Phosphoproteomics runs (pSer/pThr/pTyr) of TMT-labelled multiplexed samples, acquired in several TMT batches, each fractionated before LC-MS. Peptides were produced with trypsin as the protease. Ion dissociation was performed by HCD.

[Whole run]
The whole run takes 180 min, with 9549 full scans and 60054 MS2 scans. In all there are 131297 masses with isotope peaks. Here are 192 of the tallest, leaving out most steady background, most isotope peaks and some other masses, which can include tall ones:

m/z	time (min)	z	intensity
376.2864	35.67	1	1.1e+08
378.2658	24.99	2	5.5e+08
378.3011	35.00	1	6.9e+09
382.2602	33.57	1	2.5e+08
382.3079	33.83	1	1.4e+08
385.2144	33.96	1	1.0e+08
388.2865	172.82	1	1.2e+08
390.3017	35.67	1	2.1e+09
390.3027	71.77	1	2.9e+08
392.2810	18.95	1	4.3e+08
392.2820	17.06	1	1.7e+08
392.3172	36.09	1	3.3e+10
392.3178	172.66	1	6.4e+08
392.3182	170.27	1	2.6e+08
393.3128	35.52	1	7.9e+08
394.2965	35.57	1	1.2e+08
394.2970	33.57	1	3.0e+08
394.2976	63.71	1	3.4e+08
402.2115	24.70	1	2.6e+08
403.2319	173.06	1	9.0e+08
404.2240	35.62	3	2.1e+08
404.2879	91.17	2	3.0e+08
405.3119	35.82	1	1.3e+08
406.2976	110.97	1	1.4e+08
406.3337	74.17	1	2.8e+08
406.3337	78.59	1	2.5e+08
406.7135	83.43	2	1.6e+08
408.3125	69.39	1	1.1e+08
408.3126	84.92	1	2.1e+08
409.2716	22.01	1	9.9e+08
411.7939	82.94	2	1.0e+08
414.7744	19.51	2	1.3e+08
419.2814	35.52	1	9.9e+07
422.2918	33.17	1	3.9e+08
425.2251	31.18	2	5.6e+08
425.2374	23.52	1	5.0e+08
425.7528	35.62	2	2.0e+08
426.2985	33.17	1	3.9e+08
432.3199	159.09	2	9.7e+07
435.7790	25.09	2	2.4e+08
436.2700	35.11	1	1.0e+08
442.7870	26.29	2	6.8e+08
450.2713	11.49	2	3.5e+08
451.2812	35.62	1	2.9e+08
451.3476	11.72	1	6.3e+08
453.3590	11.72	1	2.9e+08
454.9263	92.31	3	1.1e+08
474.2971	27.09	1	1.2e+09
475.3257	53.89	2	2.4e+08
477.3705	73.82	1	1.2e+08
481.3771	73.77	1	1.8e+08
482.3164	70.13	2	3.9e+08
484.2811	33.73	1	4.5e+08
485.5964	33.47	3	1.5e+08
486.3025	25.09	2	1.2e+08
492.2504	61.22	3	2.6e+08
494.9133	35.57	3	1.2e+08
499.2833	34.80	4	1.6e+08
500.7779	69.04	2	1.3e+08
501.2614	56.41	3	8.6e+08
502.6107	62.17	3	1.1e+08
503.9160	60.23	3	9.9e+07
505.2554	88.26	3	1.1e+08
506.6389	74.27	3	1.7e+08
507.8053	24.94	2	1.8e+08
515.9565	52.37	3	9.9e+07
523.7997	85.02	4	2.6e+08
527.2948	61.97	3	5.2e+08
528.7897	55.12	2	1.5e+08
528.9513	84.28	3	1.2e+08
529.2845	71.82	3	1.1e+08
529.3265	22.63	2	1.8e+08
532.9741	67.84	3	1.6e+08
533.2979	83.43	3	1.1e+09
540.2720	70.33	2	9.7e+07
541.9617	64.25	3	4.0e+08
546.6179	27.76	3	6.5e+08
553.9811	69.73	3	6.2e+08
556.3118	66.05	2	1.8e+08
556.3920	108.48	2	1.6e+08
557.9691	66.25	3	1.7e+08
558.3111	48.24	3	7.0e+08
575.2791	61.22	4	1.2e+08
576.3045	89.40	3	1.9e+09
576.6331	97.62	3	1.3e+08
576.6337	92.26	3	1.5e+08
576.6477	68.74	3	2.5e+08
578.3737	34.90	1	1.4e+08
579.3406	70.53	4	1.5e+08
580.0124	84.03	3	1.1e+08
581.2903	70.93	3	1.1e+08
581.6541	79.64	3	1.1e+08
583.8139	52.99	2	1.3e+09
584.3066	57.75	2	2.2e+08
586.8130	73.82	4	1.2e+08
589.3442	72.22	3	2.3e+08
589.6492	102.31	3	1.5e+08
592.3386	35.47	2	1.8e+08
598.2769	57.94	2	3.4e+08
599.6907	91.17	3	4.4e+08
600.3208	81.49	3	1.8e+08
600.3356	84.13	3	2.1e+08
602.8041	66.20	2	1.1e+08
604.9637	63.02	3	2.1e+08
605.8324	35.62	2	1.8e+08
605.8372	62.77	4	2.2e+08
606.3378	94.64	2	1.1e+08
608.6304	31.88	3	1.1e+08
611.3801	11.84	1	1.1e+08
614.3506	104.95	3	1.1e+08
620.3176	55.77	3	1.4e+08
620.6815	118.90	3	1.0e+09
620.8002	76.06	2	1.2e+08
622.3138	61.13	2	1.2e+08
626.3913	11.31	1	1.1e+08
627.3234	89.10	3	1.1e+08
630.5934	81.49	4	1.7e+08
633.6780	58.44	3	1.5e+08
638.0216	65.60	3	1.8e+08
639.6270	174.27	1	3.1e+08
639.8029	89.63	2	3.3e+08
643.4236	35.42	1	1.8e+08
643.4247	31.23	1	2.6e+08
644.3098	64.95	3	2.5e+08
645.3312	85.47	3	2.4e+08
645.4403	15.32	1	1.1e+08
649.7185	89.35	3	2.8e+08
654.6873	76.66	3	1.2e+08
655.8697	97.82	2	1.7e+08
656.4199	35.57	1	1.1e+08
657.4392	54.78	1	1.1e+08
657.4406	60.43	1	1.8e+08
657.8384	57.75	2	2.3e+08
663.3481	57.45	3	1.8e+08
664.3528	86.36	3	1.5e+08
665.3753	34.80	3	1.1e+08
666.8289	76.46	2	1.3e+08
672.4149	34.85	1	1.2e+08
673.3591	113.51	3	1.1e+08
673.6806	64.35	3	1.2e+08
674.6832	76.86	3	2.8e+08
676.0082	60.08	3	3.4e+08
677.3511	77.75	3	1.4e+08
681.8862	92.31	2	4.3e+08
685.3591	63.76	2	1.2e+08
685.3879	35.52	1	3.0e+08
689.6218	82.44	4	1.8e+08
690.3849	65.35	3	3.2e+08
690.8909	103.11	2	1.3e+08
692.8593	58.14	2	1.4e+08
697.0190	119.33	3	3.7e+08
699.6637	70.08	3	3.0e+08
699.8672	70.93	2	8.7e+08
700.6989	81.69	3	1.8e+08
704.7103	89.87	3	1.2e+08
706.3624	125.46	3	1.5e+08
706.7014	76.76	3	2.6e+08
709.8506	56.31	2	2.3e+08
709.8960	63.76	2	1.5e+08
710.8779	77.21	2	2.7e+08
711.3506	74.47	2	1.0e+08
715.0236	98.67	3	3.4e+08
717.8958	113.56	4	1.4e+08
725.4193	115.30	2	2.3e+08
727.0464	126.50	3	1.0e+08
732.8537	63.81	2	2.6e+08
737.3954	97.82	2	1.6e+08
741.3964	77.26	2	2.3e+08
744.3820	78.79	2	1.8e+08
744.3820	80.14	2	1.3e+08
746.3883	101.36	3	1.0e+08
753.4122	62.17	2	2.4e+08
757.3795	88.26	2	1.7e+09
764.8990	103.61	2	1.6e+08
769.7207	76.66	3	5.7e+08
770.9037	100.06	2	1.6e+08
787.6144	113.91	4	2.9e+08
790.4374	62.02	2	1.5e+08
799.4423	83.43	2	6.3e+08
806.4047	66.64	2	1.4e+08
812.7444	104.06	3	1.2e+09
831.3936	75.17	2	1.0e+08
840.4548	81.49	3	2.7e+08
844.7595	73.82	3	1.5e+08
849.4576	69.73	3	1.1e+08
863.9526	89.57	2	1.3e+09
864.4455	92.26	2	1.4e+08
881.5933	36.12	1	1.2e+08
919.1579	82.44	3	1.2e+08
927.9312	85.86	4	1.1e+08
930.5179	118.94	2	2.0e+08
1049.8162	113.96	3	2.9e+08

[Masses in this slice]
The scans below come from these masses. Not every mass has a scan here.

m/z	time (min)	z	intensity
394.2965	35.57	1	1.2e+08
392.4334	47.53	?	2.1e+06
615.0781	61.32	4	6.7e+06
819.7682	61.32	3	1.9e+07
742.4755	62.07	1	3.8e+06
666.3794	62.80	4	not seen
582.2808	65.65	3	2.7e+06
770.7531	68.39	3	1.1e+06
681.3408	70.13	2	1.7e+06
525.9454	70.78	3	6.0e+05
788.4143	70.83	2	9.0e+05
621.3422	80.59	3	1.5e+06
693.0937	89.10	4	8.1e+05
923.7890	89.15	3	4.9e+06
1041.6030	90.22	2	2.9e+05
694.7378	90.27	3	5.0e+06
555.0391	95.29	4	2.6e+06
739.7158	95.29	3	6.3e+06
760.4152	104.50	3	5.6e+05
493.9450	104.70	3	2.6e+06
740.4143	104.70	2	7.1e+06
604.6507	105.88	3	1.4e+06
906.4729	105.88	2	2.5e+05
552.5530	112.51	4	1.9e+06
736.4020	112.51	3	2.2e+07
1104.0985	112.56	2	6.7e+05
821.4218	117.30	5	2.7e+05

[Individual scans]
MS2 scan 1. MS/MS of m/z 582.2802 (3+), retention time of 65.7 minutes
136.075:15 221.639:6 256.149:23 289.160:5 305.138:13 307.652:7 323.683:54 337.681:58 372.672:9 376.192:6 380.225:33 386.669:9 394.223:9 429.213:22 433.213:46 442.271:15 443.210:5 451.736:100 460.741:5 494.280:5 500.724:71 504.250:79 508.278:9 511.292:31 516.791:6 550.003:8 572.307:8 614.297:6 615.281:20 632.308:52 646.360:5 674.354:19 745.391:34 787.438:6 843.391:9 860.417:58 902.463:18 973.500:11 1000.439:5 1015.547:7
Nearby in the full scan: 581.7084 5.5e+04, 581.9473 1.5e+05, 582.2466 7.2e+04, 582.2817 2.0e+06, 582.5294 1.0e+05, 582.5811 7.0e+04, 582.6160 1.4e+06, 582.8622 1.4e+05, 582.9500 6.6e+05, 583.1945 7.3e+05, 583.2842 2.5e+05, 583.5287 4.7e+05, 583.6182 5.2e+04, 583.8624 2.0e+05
Proposed peptides:
- (+304.21)-HS(+79.97)YIDLQAGSGGR (confidence 99%)
Peak labels:
136.075 15 imm(Y)
221.639 6 b1^2
256.149 23 b2-H3PO4^2
289.160 5 y3
305.138 13 b2^2
307.652 7 y7-H2O^2
323.683 54 unknown
337.681 58 b3-H3PO4^2
372.672 9 unknown
376.192 6 y4
380.225 33 unknown
386.669 9 b3^2
394.223 9 b4-H3PO4^2
429.213 22 unknown
433.213 46 y5
442.271 15 b1
443.210 5 b4^2
451.736 100 b5-H3PO4^2
460.741 5 unknown
494.280 5 unknown
500.724 71 b5^2
504.250 79 y6
508.278 9 b6-H3PO4^2
511.292 31 b2-H3PO4
516.791 6 unknown
550.003 8 unknown
572.307 8 b7-H3PO4^2
614.297 6 y7-H2O
615.281 20 y7-NH3
632.308 52 y7
646.360 5 unknown
674.354 19 b3-H3PO4
745.391 34 y8
787.438 6 b4-H3PO4
843.391 9 y9-NH3
860.417 58 y9
902.463 18 b5-H3PO4
973.500 11 y10
1000.439 5 b5
1015.547 7 b6-H3PO4

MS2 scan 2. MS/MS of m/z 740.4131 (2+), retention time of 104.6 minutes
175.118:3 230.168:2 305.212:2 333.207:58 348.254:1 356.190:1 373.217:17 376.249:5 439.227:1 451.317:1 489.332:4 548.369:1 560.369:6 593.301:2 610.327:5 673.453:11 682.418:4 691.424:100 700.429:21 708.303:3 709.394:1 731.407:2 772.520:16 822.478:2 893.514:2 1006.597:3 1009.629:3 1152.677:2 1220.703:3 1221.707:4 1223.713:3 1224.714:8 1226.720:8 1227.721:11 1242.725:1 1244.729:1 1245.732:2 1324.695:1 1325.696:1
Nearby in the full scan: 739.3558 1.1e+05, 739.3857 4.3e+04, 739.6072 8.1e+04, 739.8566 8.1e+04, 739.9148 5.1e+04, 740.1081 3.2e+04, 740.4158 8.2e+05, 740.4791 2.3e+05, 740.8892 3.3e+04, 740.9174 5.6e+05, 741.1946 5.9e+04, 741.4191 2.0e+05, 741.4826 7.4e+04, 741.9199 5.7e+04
Proposed peptides:
- (+304.21)-ALALVPGT(+79.97)PTR (confidence 98%)
Peak labels:
175.118 3 y1
230.168 2 unknown
305.212 2 whole tag
333.207 58 unknown
348.254 1 a1
356.190 1 y3-NH3
373.217 17 y3
376.249 5 b1
439.227 1 unknown
451.317 1 unknown
489.332 4 b2
548.369 1 unknown
560.369 6 b3
593.301 2 unknown
610.327 5 y6-H3PO4
673.453 11 b4
682.418 4 unknown
691.424 100 p-H3PO4^2
700.429 21 unknown
708.303 3 y6
709.394 1 y7-H3PO4
731.407 2 p-H2O^2
772.520 16 b5
822.478 2 y8-H3PO4
893.514 2 y9-H3PO4
1006.597 3 y10-H3PO4
1009.629 3 b8-H3PO4
1152.677 2 unknown
1220.703 3 unknown
1221.707 4 unknown
1223.713 3 unknown
1224.714 8 unknown
1226.720 8 unknown
1227.721 11 unknown
1242.725 1 unknown
1244.729 1 unknown
1245.732 2 unknown
1324.695 1 unknown
1325.696 1 unknown

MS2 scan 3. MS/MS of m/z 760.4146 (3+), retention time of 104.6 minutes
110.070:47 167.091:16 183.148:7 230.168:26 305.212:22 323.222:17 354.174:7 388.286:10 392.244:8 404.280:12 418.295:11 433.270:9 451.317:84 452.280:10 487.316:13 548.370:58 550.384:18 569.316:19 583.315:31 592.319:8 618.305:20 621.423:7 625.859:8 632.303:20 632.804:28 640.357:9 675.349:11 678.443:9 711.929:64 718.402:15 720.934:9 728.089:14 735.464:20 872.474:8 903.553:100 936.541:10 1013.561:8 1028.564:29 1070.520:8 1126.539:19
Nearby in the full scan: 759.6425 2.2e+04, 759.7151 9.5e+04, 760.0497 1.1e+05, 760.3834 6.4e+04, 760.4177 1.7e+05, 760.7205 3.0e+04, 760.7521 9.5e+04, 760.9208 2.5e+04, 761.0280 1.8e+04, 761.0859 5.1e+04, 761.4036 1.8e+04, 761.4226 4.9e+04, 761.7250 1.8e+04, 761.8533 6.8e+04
Proposed peptides:
- (+304.21)-VGS(+79.97)LDNVGHLPAGGAVK(+304.21) (confidence 85%)
Peak labels:
110.070 47 imm(H)
167.091 16 unknown
183.148 7 unknown
230.168 26 unknown
305.212 22 whole tag
323.222 17 unknown
354.174 7 int PAGGA
388.286 10 unknown
392.244 8 unknown
404.280 12 b1
418.295 11 unknown
433.270 9 unknown
451.317 84 y1
452.280 10 y7^2
487.316 13 unknown
548.370 58 unknown
550.384 18 y2
569.316 19 unknown
583.315 31 b9-H3PO4^2
592.319 8 unknown
618.305 20 unknown
621.423 7 y3
625.859 8 unknown
632.303 20 b9^2
632.804 28 b9^2 isotope
640.357 9 unknown
675.349 11 unknown
678.443 9 y4
711.929 64 unknown
718.402 15 unknown
720.934 9 unknown
728.089 14 unknown
735.464 20 y5
872.474 8 b6-H3PO4
903.553 100 y7
936.541 10 unknown
1013.561 8 unknown
1028.564 29 b8-H3PO4
1070.520 8 unknown
1126.539 19 b8

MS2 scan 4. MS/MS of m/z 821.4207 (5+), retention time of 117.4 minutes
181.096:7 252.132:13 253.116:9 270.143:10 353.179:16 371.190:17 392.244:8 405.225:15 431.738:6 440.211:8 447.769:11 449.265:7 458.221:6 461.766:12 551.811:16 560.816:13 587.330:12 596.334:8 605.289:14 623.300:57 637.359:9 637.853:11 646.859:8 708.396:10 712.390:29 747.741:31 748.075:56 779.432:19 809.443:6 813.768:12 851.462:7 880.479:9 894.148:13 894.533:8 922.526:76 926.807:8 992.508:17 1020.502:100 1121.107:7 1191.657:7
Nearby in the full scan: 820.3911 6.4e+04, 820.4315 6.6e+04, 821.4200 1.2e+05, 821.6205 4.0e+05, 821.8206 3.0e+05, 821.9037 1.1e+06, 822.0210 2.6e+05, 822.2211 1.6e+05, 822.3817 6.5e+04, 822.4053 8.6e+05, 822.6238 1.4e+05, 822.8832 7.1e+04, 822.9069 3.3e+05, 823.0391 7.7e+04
Proposed peptides:
- (+304.21)-FGQAATM(+15.99)EGIGAIGGT(+79.97)PPAFNRPAPGAEFAPNK(+304.21)R (confidence 40%)
Peak labels:
181.096 7 unknown
252.132 13 unknown
253.116 9 unknown
270.143 10 unknown
353.179 16 unknown
371.190 17 unknown
392.244 8 unknown
405.225 15 unknown
431.738 6 unknown
440.211 8 unknown
447.769 11 unknown
449.265 7 unknown
458.221 6 unknown
461.766 12 unknown
551.811 16 unknown
560.816 13 unknown
587.330 12 unknown
596.334 8 unknown
605.289 14 unknown
623.300 57 unknown
637.359 9 b3
637.853 11 unknown
646.859 8 unknown
708.396 10 b4
712.390 29 unknown
747.741 31 y18^3
748.075 56 y18^3 isotope
779.432 19 b5
809.443 6 unknown
813.768 12 unknown
851.462 7 unknown
880.479 9 b6
894.148 13 unknown
894.533 8 unknown
922.526 76 unknown
926.807 8 unknown
992.508 17 unknown
1020.502 100 unknown
1121.107 7 y18^2
1191.657 7 unknown

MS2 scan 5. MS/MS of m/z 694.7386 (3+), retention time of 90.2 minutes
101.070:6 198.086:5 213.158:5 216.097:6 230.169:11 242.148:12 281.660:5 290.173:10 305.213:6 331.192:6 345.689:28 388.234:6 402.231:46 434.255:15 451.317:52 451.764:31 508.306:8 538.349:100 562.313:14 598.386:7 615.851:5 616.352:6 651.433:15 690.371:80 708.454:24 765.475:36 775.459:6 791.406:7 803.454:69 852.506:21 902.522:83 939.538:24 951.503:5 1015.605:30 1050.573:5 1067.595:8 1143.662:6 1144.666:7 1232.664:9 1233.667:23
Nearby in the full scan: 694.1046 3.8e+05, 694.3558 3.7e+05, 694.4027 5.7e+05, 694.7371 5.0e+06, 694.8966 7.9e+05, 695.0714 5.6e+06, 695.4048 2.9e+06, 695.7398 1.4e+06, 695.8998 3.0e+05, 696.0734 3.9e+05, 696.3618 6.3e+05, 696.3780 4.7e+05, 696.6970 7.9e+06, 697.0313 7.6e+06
Proposed peptides:
- (+304.21)-EQQIVIQSSGGLSK(+304.21) (confidence 99%)
Peak labels:
101.070 6 imm(Q)
198.086 5 int QS-H2O
213.158 5 int IV
216.097 6 int QS
230.169 11 unknown
242.148 12 int QI
281.660 5 unknown
290.173 10 unknown
305.213 6 whole tag
331.192 6 unknown
345.689 28 unknown
388.234 6 unknown
402.231 46 unknown
434.255 15 b1
451.317 52 y1
451.764 31 unknown
508.306 8 unknown
538.349 100 y2
562.313 14 b2
598.386 7 unknown
615.851 5 unknown
616.352 6 unknown
651.433 15 y3
690.371 80 b3
708.454 24 y4
765.475 36 y5
775.459 6 a4
791.406 7 unknown
803.454 69 b4
852.506 21 y6
902.522 83 b5
939.538 24 y7
951.503 5 unknown
1015.605 30 b6
1050.573 5 y8-NH3
1067.595 8 y8
1143.662 6 b7
1144.666 7 b7 isotope
1232.664 9 unknown
1233.667 23 unknown

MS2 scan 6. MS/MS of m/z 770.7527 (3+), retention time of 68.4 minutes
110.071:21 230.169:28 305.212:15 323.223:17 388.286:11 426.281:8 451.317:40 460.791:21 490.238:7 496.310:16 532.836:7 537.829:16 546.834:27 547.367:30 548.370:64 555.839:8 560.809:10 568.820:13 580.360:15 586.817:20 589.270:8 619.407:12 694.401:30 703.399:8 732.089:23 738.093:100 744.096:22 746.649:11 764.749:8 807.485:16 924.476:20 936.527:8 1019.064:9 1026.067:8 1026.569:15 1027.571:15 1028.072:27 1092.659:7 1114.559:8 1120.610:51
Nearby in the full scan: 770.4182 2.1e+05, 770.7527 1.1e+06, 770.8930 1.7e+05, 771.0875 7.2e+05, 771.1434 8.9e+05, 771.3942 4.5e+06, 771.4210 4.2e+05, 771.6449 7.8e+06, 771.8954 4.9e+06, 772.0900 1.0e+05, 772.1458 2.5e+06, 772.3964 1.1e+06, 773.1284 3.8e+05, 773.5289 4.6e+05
Proposed peptides:
- (+304.21)-K(+304.21)NS(+79.97)ATPSELNEK(+304.21) (confidence 98%)
Peak labels:
110.071 21 unknown
230.169 28 unknown
305.212 15 whole tag
323.223 17 unknown
388.286 11 unknown
426.281 8 b2^2
451.317 40 y1
460.791 21 b3-H3PO4^2
490.238 7 unknown
496.310 16 b4-H3PO4^2
532.836 7 unknown
537.829 16 unknown
546.834 27 b5-H3PO4^2
547.367 30 unknown
548.370 64 unknown
555.839 8 unknown
560.809 10 y7^2
568.820 13 unknown
580.360 15 y2
586.817 20 b5-H2O^2
589.270 8 unknown
619.407 12 unknown
694.401 30 y3
703.399 8 b8-H3PO4^2
732.089 23 unknown
738.093 100 p-H3PO4^3
744.096 22 unknown
746.649 11 unknown
764.749 8 p-H2O^3
807.485 16 y4
924.476 20 unknown
936.527 8 y5
1019.064 9 unknown
1026.067 8 unknown
1026.569 15 unknown
1027.571 15 unknown
1028.072 27 unknown
1092.659 7 b5-H3PO4
1114.559 8 unknown
1120.610 51 y7

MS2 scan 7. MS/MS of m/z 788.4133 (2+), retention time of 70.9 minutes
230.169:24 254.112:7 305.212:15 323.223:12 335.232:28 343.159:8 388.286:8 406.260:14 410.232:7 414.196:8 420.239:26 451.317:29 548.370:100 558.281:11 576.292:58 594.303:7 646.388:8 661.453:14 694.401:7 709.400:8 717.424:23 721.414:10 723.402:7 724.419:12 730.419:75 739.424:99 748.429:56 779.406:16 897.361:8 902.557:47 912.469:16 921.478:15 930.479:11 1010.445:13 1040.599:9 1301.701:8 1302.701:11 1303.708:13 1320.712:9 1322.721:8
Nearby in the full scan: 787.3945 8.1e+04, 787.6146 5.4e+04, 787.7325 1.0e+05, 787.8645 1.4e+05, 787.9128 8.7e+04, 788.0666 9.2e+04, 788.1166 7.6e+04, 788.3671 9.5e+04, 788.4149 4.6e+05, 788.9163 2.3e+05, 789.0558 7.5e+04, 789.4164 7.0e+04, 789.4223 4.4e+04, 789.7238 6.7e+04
Proposed peptides:
- (+304.21)-DSS(+79.97)PGSLPK(+304.21) (confidence 85%)
- (+304.21)-DS(+79.97)SPGSLPK(+304.21) (confidence 10%)
Peak labels for the first candidate:
230.169 24 unknown
254.112 7 unknown
305.212 15 whole tag
323.223 12 unknown
335.232 28 unknown
343.159 8 unknown
388.286 8 unknown
406.260 14 unknown
410.232 7 unknown
414.196 8 unknown
420.239 26 b1
451.317 29 y1
548.370 100 y2
558.281 11 unknown
576.292 58 b3-H3PO4
594.303 7 unknown
646.388 8 unknown
661.453 14 y3
694.401 7 unknown
709.400 8 unknown
717.424 23 unknown
721.414 10 unknown
723.402 7 unknown
724.419 12 unknown
730.419 75 unknown
739.424 99 p-H3PO4^2
748.429 56 unknown
779.406 16 p-H2O^2
897.361 8 b6-H2O
902.557 47 y6
912.469 16 unknown
921.478 15 unknown
930.479 11 b7-H3PO4
1010.445 13 b7-H2O
1040.599 9 unknown
1301.701 8 unknown
1302.701 11 unknown
1303.708 13 unknown
1320.712 9 unknown
1322.721 8 unknown

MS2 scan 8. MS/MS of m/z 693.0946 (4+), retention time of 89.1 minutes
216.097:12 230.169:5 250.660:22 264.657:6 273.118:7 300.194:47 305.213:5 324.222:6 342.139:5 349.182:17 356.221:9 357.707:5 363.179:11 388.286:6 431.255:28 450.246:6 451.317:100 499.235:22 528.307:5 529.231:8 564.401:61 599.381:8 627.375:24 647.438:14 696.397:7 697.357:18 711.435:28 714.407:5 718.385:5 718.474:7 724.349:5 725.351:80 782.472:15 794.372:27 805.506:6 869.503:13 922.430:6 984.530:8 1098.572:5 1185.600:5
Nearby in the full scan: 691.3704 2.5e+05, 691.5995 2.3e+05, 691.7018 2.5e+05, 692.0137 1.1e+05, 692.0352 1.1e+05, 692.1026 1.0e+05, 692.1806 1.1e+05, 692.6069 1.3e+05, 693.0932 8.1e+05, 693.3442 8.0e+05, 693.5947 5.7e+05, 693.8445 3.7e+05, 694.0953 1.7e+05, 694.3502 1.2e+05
Proposed peptides:
- (+304.21)-GS(+79.97)PVSQGSSVSLNSNDSAM(+15.99)LK(+304.21) (confidence 95%)
Peak labels:
216.097 12 int SQ
230.169 5 unknown
250.660 22 unknown
264.657 6 unknown
273.118 7 int SQG
300.194 47 unknown
305.213 5 whole tag
324.222 6 y3-CH4SO^2
342.139 5 unknown
349.182 17 unknown
356.221 9 y3^2
357.707 5 unknown
363.179 11 unknown
388.286 6 unknown
431.255 28 b2-H3PO4
450.246 6 unknown
451.317 100 y1
499.235 22 unknown
528.307 5 b3-H3PO4
529.231 8 b2
564.401 61 y2
599.381 8 unknown
627.375 24 b4-H3PO4
647.438 14 y3-CH4SO
696.397 7 unknown
697.357 18 a4
711.435 28 y3
714.407 5 b5-H3PO4
718.385 5 unknown
718.474 7 y4-CH4SO
724.349 5 unknown
725.351 80 b4
782.472 15 y4
794.372 27 b5-H2O
805.506 6 y5-CH4SO
869.503 13 y5
922.430 6 b6-H2O
984.530 8 y6
1098.572 5 y7
1185.600 5 y8

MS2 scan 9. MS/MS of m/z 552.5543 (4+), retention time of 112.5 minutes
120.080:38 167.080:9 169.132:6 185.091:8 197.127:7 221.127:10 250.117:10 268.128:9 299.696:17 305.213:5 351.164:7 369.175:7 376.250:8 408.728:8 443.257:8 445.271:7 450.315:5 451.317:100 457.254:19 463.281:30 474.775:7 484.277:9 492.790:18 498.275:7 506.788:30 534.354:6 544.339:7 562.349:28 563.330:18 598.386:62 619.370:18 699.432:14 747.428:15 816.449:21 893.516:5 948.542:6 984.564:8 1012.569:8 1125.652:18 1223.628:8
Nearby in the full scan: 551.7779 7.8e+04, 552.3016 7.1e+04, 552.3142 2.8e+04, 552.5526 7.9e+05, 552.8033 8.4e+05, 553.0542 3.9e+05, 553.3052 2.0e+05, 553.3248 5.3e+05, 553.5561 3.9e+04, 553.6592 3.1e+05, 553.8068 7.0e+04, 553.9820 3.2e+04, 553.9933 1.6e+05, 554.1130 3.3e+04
Proposed peptides:
- (+304.21)-ASVGQS(+79.97)PVLPSTTFK(+304.21) (confidence 99%)
Peak labels:
120.080 38 imm(F)
167.080 9 int PS-H2O
169.132 6 int PV-CO
185.091 8 int PS
197.127 7 int PV
221.127 10 unknown
250.117 10 unknown
268.128 9 unknown
299.696 17 y2^2
305.213 5 whole tag
351.164 7 unknown
369.175 7 unknown
376.250 8 b1
408.728 8 unknown
443.257 8 unknown
445.271 7 b2-H2O
450.315 5 unknown
451.317 100 y1
457.254 19 unknown
463.281 30 b2
474.775 7 unknown
484.277 9 y6-NH3^2
492.790 18 y6^2
498.275 7 unknown
506.788 30 unknown
534.354 6 a3
544.339 7 b3-H2O
562.349 28 b3
563.330 18 unknown
598.386 62 y2
619.370 18 b4
699.432 14 y3
747.428 15 b5
816.449 21 b6-H3PO4
893.516 5 unknown
948.542 6 unknown
984.564 8 y6
1012.569 8 b8-H3PO4
1125.652 18 b9-H3PO4
1223.628 8 b9

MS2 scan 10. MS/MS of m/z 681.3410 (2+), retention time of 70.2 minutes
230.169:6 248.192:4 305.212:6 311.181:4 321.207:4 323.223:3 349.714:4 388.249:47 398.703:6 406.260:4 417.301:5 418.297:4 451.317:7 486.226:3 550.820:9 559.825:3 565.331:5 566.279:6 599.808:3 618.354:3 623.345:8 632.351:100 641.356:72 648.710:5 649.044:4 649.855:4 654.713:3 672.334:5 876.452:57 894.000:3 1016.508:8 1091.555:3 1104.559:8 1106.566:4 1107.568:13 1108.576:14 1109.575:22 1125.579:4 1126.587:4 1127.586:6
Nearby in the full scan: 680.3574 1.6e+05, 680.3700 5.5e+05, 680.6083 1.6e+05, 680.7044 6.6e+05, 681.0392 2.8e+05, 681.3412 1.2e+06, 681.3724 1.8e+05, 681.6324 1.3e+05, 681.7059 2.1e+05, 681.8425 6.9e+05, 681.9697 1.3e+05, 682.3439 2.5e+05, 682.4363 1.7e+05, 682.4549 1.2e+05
Proposed peptides: unknown

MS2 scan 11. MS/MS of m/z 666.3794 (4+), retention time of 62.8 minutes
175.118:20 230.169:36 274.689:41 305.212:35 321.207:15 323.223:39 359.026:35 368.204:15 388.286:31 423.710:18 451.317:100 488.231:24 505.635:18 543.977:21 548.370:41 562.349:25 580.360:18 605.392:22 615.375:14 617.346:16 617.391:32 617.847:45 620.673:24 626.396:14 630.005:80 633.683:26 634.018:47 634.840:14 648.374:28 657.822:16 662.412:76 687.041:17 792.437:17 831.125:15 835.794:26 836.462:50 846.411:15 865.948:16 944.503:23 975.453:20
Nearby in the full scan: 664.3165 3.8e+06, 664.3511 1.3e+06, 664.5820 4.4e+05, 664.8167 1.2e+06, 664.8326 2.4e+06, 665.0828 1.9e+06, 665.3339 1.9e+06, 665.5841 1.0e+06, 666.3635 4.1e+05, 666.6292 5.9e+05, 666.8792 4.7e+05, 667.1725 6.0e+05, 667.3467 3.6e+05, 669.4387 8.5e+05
Proposed peptides:
- (+304.21)-K(+304.21)K(+304.21)DDDDEEIGGPK(+304.21) (confidence 99%)
Peak labels:
175.118 20 unknown
230.169 36 unknown
274.689 41 y2^2
305.212 35 whole tag
321.207 15 unknown
323.223 39 unknown
359.026 35 unknown
368.204 15 unknown
388.286 31 unknown
423.710 18 unknown
451.317 100 y1
488.231 24 unknown
505.635 18 b5^3
543.977 21 b6^3
548.370 41 y2
562.349 25 unknown
580.360 18 unknown
605.392 22 y3
615.375 14 unknown
617.346 16 unknown
617.391 32 unknown
617.847 45 unknown
620.673 24 unknown
626.396 14 unknown
630.005 80 b8^3
633.683 26 unknown
634.018 47 unknown
634.840 14 unknown
648.374 28 unknown
657.822 16 unknown
662.412 76 y4
687.041 17 unknown
792.437 17 unknown
831.125 15 unknown
835.794 26 unknown
836.462 50 unknown
846.411 15 unknown
865.948 16 unknown
944.503 23 b8^2
975.453 20 unknown

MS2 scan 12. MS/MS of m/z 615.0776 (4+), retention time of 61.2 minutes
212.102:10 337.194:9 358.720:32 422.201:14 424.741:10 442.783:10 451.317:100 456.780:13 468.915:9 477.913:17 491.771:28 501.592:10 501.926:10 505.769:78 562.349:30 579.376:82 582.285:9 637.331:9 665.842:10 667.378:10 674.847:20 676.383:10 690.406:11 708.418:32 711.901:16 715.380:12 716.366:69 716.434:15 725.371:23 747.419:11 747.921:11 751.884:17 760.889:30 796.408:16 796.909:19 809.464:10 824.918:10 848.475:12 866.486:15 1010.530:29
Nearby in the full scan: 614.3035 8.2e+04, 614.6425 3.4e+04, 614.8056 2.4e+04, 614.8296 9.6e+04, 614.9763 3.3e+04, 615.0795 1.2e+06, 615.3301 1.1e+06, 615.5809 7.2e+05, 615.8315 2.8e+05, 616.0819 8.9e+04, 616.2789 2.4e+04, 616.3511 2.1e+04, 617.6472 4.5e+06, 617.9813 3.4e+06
Proposed peptides:
- (+304.21)-SRVS(+79.97)PVPPSGTAAGTEQK(+304.21) (confidence 90%)
- (+304.21)-S(+79.97)RVSPVPPSGTAAGTEQK(+304.21) (confidence 5%)
Peak labels for the first candidate:
212.102 10 unknown
337.194 9 unknown
358.720 32 b4-H3PO4^2
422.201 14 unknown
424.741 10 y5-H2O^2
442.783 10 unknown
451.317 100 y1
456.780 13 b6-H3PO4^2
468.915 9 unknown
477.913 17 unknown
491.771 28 unknown
501.592 10 unknown
501.926 10 unknown
505.769 78 b6^2
562.349 30 y2-NH3
579.376 82 y2
582.285 9 unknown
637.331 9 b9-H2O^2
665.842 10 b10-H2O^2
667.378 10 unknown
674.847 20 b10^2
676.383 10 b11-H3PO4^2
690.406 11 y3-H2O
708.418 32 y3
711.901 16 b12-H3PO4^2
715.380 12 y12-H2O^2
716.366 69 b11-H2O^2
716.434 15 b4-H3PO4
725.371 23 b11^2
747.419 11 b13-H3PO4^2
747.921 11 b13-H3PO4^2 isotope
751.884 17 b12-H2O^2
760.889 30 b12^2
796.408 16 b13^2
796.909 19 b13^2 isotope
809.464 10 y4
824.918 10 b14^2
848.475 12 y5-H2O
866.486 15 y5
1010.530 29 b6

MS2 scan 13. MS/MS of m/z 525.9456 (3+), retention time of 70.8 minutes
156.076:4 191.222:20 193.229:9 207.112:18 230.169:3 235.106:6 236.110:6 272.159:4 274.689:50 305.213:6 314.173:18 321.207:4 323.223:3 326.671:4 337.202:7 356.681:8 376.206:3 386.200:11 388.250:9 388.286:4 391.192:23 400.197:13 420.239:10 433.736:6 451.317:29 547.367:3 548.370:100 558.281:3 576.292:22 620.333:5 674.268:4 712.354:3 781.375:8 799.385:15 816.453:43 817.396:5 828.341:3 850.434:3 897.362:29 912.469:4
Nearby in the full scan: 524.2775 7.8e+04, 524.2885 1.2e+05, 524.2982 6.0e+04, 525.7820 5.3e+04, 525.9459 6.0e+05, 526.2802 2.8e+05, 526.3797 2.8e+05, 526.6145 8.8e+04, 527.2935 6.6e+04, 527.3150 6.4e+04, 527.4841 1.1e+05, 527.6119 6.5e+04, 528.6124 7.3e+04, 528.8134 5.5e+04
Same neutral mass as scan 7, at another charge and at about the same time. Recurring here: scan 7's b1, y1 and y2.
Proposed peptides:
- (+304.21)-DSS(+79.97)PGSLPK(+304.21) (confidence 70%)
- (+304.21)-DS(+79.97)SPGSLPK(+304.21) (confidence 25%)
Peak labels for the first candidate:
156.076 4 unknown
191.222 20 unknown
193.229 9 unknown
207.112 18 unknown
230.169 3 unknown
235.106 6 unknown
236.110 6 unknown
272.159 4 unknown
274.689 50 y2^2
305.213 6 whole tag
314.173 18 unknown
321.207 4 unknown
323.223 3 unknown
326.671 4 unknown
337.202 7 unknown
356.681 8 unknown
376.206 3 unknown
386.200 11 y8^3
388.250 9 unknown
388.286 4 unknown
391.192 23 unknown
400.197 13 unknown
420.239 10 b1
433.736 6 unknown
451.317 29 y1
547.367 3 unknown
548.370 100 y2
558.281 3 unknown
576.292 22 b3-H3PO4
620.333 5 unknown
674.268 4 b3
712.354 3 unknown
781.375 8 unknown
799.385 15 unknown
816.453 43 unknown
817.396 5 b6-H3PO4
828.341 3 b5
850.434 3 unknown
897.362 29 b6-H2O
912.469 4 unknown

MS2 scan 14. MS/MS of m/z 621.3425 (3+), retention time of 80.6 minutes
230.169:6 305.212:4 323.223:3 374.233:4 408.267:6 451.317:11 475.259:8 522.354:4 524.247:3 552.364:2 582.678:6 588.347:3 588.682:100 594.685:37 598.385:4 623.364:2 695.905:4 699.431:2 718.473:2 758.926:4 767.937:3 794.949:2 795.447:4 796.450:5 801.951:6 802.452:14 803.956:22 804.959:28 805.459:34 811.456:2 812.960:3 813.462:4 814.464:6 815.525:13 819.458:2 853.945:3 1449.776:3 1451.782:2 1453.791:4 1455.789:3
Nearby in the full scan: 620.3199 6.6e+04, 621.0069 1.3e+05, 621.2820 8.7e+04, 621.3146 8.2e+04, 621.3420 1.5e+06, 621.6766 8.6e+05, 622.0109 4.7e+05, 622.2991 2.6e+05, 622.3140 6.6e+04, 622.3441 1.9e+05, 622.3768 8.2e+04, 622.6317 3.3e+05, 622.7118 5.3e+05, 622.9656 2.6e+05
Proposed peptides:
- (+304.21)-S(+79.97)TGNFRPPVAK(+304.21) (confidence 98%)
Peak labels:
230.169 6 unknown
305.212 4 whole tag
323.223 3 unknown
374.233 4 unknown
408.267 6 y5^2
451.317 11 y1
475.259 8 b6-H3PO4^2
522.354 4 y2
524.247 3 b6^2
552.364 2 unknown
582.678 6 unknown
588.347 3 unknown
588.682 100 p-H3PO4^3
594.685 37 unknown
598.385 4 unknown
623.364 2 unknown
695.905 4 y10^2
699.431 2 unknown
718.473 2 y4
758.926 4 unknown
767.937 3 unknown
794.949 2 unknown
795.447 4 unknown
796.450 5 unknown
801.951 6 unknown
802.452 14 unknown
803.956 22 unknown
804.959 28 unknown
805.459 34 unknown
811.456 2 unknown
812.960 3 unknown
813.462 4 unknown
814.464 6 unknown
815.525 13 y5
819.458 2 unknown
853.945 3 unknown
1449.776 3 unknown
1451.782 2 unknown
1453.791 4 unknown
1455.789 3 unknown

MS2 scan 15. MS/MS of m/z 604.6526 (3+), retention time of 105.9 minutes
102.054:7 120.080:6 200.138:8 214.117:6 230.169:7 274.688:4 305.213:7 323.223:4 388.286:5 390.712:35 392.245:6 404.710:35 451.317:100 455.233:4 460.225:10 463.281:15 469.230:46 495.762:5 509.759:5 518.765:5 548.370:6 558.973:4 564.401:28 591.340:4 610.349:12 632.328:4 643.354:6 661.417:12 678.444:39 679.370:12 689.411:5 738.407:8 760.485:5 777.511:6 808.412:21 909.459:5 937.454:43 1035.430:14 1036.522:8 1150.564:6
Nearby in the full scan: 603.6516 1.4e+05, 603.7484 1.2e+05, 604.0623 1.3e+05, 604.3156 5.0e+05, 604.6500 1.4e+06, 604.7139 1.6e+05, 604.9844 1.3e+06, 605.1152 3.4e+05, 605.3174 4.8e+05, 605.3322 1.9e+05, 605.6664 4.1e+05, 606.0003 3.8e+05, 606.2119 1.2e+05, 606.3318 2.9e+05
Proposed peptides:
- (+304.21)-SAFS(+79.97)EEVNIK(+304.21) (confidence 98%)
Peak labels:
102.054 7 imm(E)
120.080 6 imm(F)
200.138 8 unknown
214.117 6 int VN
230.169 7 unknown
274.688 4 unknown
305.213 7 whole tag
323.223 4 unknown
388.286 5 unknown
390.712 35 unknown
392.245 6 b1
404.710 35 unknown
451.317 100 y1
455.233 4 unknown
460.225 10 unknown
463.281 15 b2
469.230 46 unknown
495.762 5 unknown
509.759 5 unknown
518.765 5 unknown
548.370 6 unknown
558.973 4 unknown
564.401 28 y2
591.340 4 unknown
610.349 12 b3
632.328 4 unknown
643.354 6 unknown
661.417 12 y3-NH3
678.444 39 y3
679.370 12 b4-H3PO4
689.411 5 unknown
738.407 8 unknown
760.485 5 y4-NH3
777.511 6 y4
808.412 21 b5-H3PO4
909.459 5 unknown
937.454 43 b6-H3PO4
1035.430 14 b6
1036.522 8 b7-H3PO4
1150.564 6 b8-H3PO4

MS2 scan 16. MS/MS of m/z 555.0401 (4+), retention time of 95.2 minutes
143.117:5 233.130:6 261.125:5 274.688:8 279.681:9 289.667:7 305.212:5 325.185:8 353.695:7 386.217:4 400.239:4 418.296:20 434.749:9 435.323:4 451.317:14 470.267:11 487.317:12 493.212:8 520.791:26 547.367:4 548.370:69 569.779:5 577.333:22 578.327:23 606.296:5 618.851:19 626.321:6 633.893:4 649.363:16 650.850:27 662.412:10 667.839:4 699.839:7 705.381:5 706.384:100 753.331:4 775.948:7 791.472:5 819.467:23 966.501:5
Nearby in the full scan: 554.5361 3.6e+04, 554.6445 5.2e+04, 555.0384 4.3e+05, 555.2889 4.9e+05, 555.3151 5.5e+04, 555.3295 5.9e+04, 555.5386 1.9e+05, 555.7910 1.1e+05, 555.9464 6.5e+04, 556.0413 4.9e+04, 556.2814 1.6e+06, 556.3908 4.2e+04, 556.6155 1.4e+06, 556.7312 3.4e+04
Proposed peptides:
- (+304.21)-LC(+57.02)AGIM(+15.99)ITAS(+79.97)HNPK(+304.21) (confidence 98%)
Peak labels:
143.117 5 unknown
233.130 6 int IM(+15.99)-CO
261.125 5 int IM(+15.99)
274.688 8 y2^2
279.681 9 unknown
289.667 7 unknown
305.212 5 whole tag
325.185 8 unknown
353.695 7 unknown
386.217 4 unknown
400.239 4 y4^2
418.296 20 b1
434.749 9 y5-H3PO4^2
435.323 4 unknown
451.317 14 y1
470.267 11 y6-H3PO4^2
487.317 12 unknown
493.212 8 unknown
520.791 26 y7-H3PO4^2
547.367 4 unknown
548.370 69 y2
569.779 5 y7^2
577.333 22 y8-H3PO4^2
578.327 23 b2
606.296 5 unknown
618.851 19 unknown
626.321 6 y8^2
633.893 4 unknown
649.363 16 b3
650.850 27 y9-H3PO4^2
662.412 10 y3
667.839 4 y9-CH4SO^2
699.839 7 y9^2
705.381 5 unknown
706.384 100 b4
753.331 4 unknown
775.948 7 unknown
791.472 5 a5
819.467 23 b5
966.501 5 b6

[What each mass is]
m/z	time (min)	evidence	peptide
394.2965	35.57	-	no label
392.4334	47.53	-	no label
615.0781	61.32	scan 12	(+304.21)-SRVS(+79.97)PVPPSGTAAGTEQK(+304.21) (site uncertain)
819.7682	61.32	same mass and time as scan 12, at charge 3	(+304.21)-SRVS(+79.97)PVPPSGTAAGTEQK(+304.21) (site uncertain)
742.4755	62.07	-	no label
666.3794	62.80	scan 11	(+304.21)-K(+304.21)K(+304.21)DDDDEEIGGPK(+304.21)
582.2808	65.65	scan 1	(+304.21)-HS(+79.97)YIDLQAGSGGR
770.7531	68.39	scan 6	(+304.21)-K(+304.21)NS(+79.97)ATPSELNEK(+304.21)
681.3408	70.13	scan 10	no label
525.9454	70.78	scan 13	(+304.21)-DSS(+79.97)PGSLPK(+304.21) (site uncertain)
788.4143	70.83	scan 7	(+304.21)-DSS(+79.97)PGSLPK(+304.21) (site uncertain)
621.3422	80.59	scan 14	(+304.21)-S(+79.97)TGNFRPPVAK(+304.21)
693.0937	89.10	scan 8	(+304.21)-GS(+79.97)PVSQGSSVSLNSNDSAM(+15.99)LK(+304.21)
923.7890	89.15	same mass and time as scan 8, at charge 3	(+304.21)-GS(+79.97)PVSQGSSVSLNSNDSAM(+15.99)LK(+304.21)
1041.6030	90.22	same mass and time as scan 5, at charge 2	(+304.21)-EQQIVIQSSGGLSK(+304.21)
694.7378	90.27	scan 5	(+304.21)-EQQIVIQSSGGLSK(+304.21)
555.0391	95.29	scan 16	(+304.21)-LC(+57.02)AGIM(+15.99)ITAS(+79.97)HNPK(+304.21)
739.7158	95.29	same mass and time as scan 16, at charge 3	(+304.21)-LC(+57.02)AGIM(+15.99)ITAS(+79.97)HNPK(+304.21)
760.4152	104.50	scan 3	(+304.21)-VGS(+79.97)LDNVGHLPAGGAVK(+304.21)
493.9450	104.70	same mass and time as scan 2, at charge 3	(+304.21)-ALALVPGT(+79.97)PTR
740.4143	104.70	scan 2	(+304.21)-ALALVPGT(+79.97)PTR
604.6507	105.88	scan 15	(+304.21)-SAFS(+79.97)EEVNIK(+304.21)
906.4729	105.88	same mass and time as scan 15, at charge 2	(+304.21)-SAFS(+79.97)EEVNIK(+304.21)
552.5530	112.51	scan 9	(+304.21)-ASVGQS(+79.97)PVLPSTTFK(+304.21)
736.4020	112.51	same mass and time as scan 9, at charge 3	(+304.21)-ASVGQS(+79.97)PVLPSTTFK(+304.21)
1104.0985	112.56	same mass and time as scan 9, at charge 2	(+304.21)-ASVGQS(+79.97)PVLPSTTFK(+304.21)
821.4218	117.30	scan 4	(+304.21)-FGQAATM(+15.99)EGIGAIGGT(+79.97)PPAFNRPAPGAEFAPNK(+304.21)R (only a guess)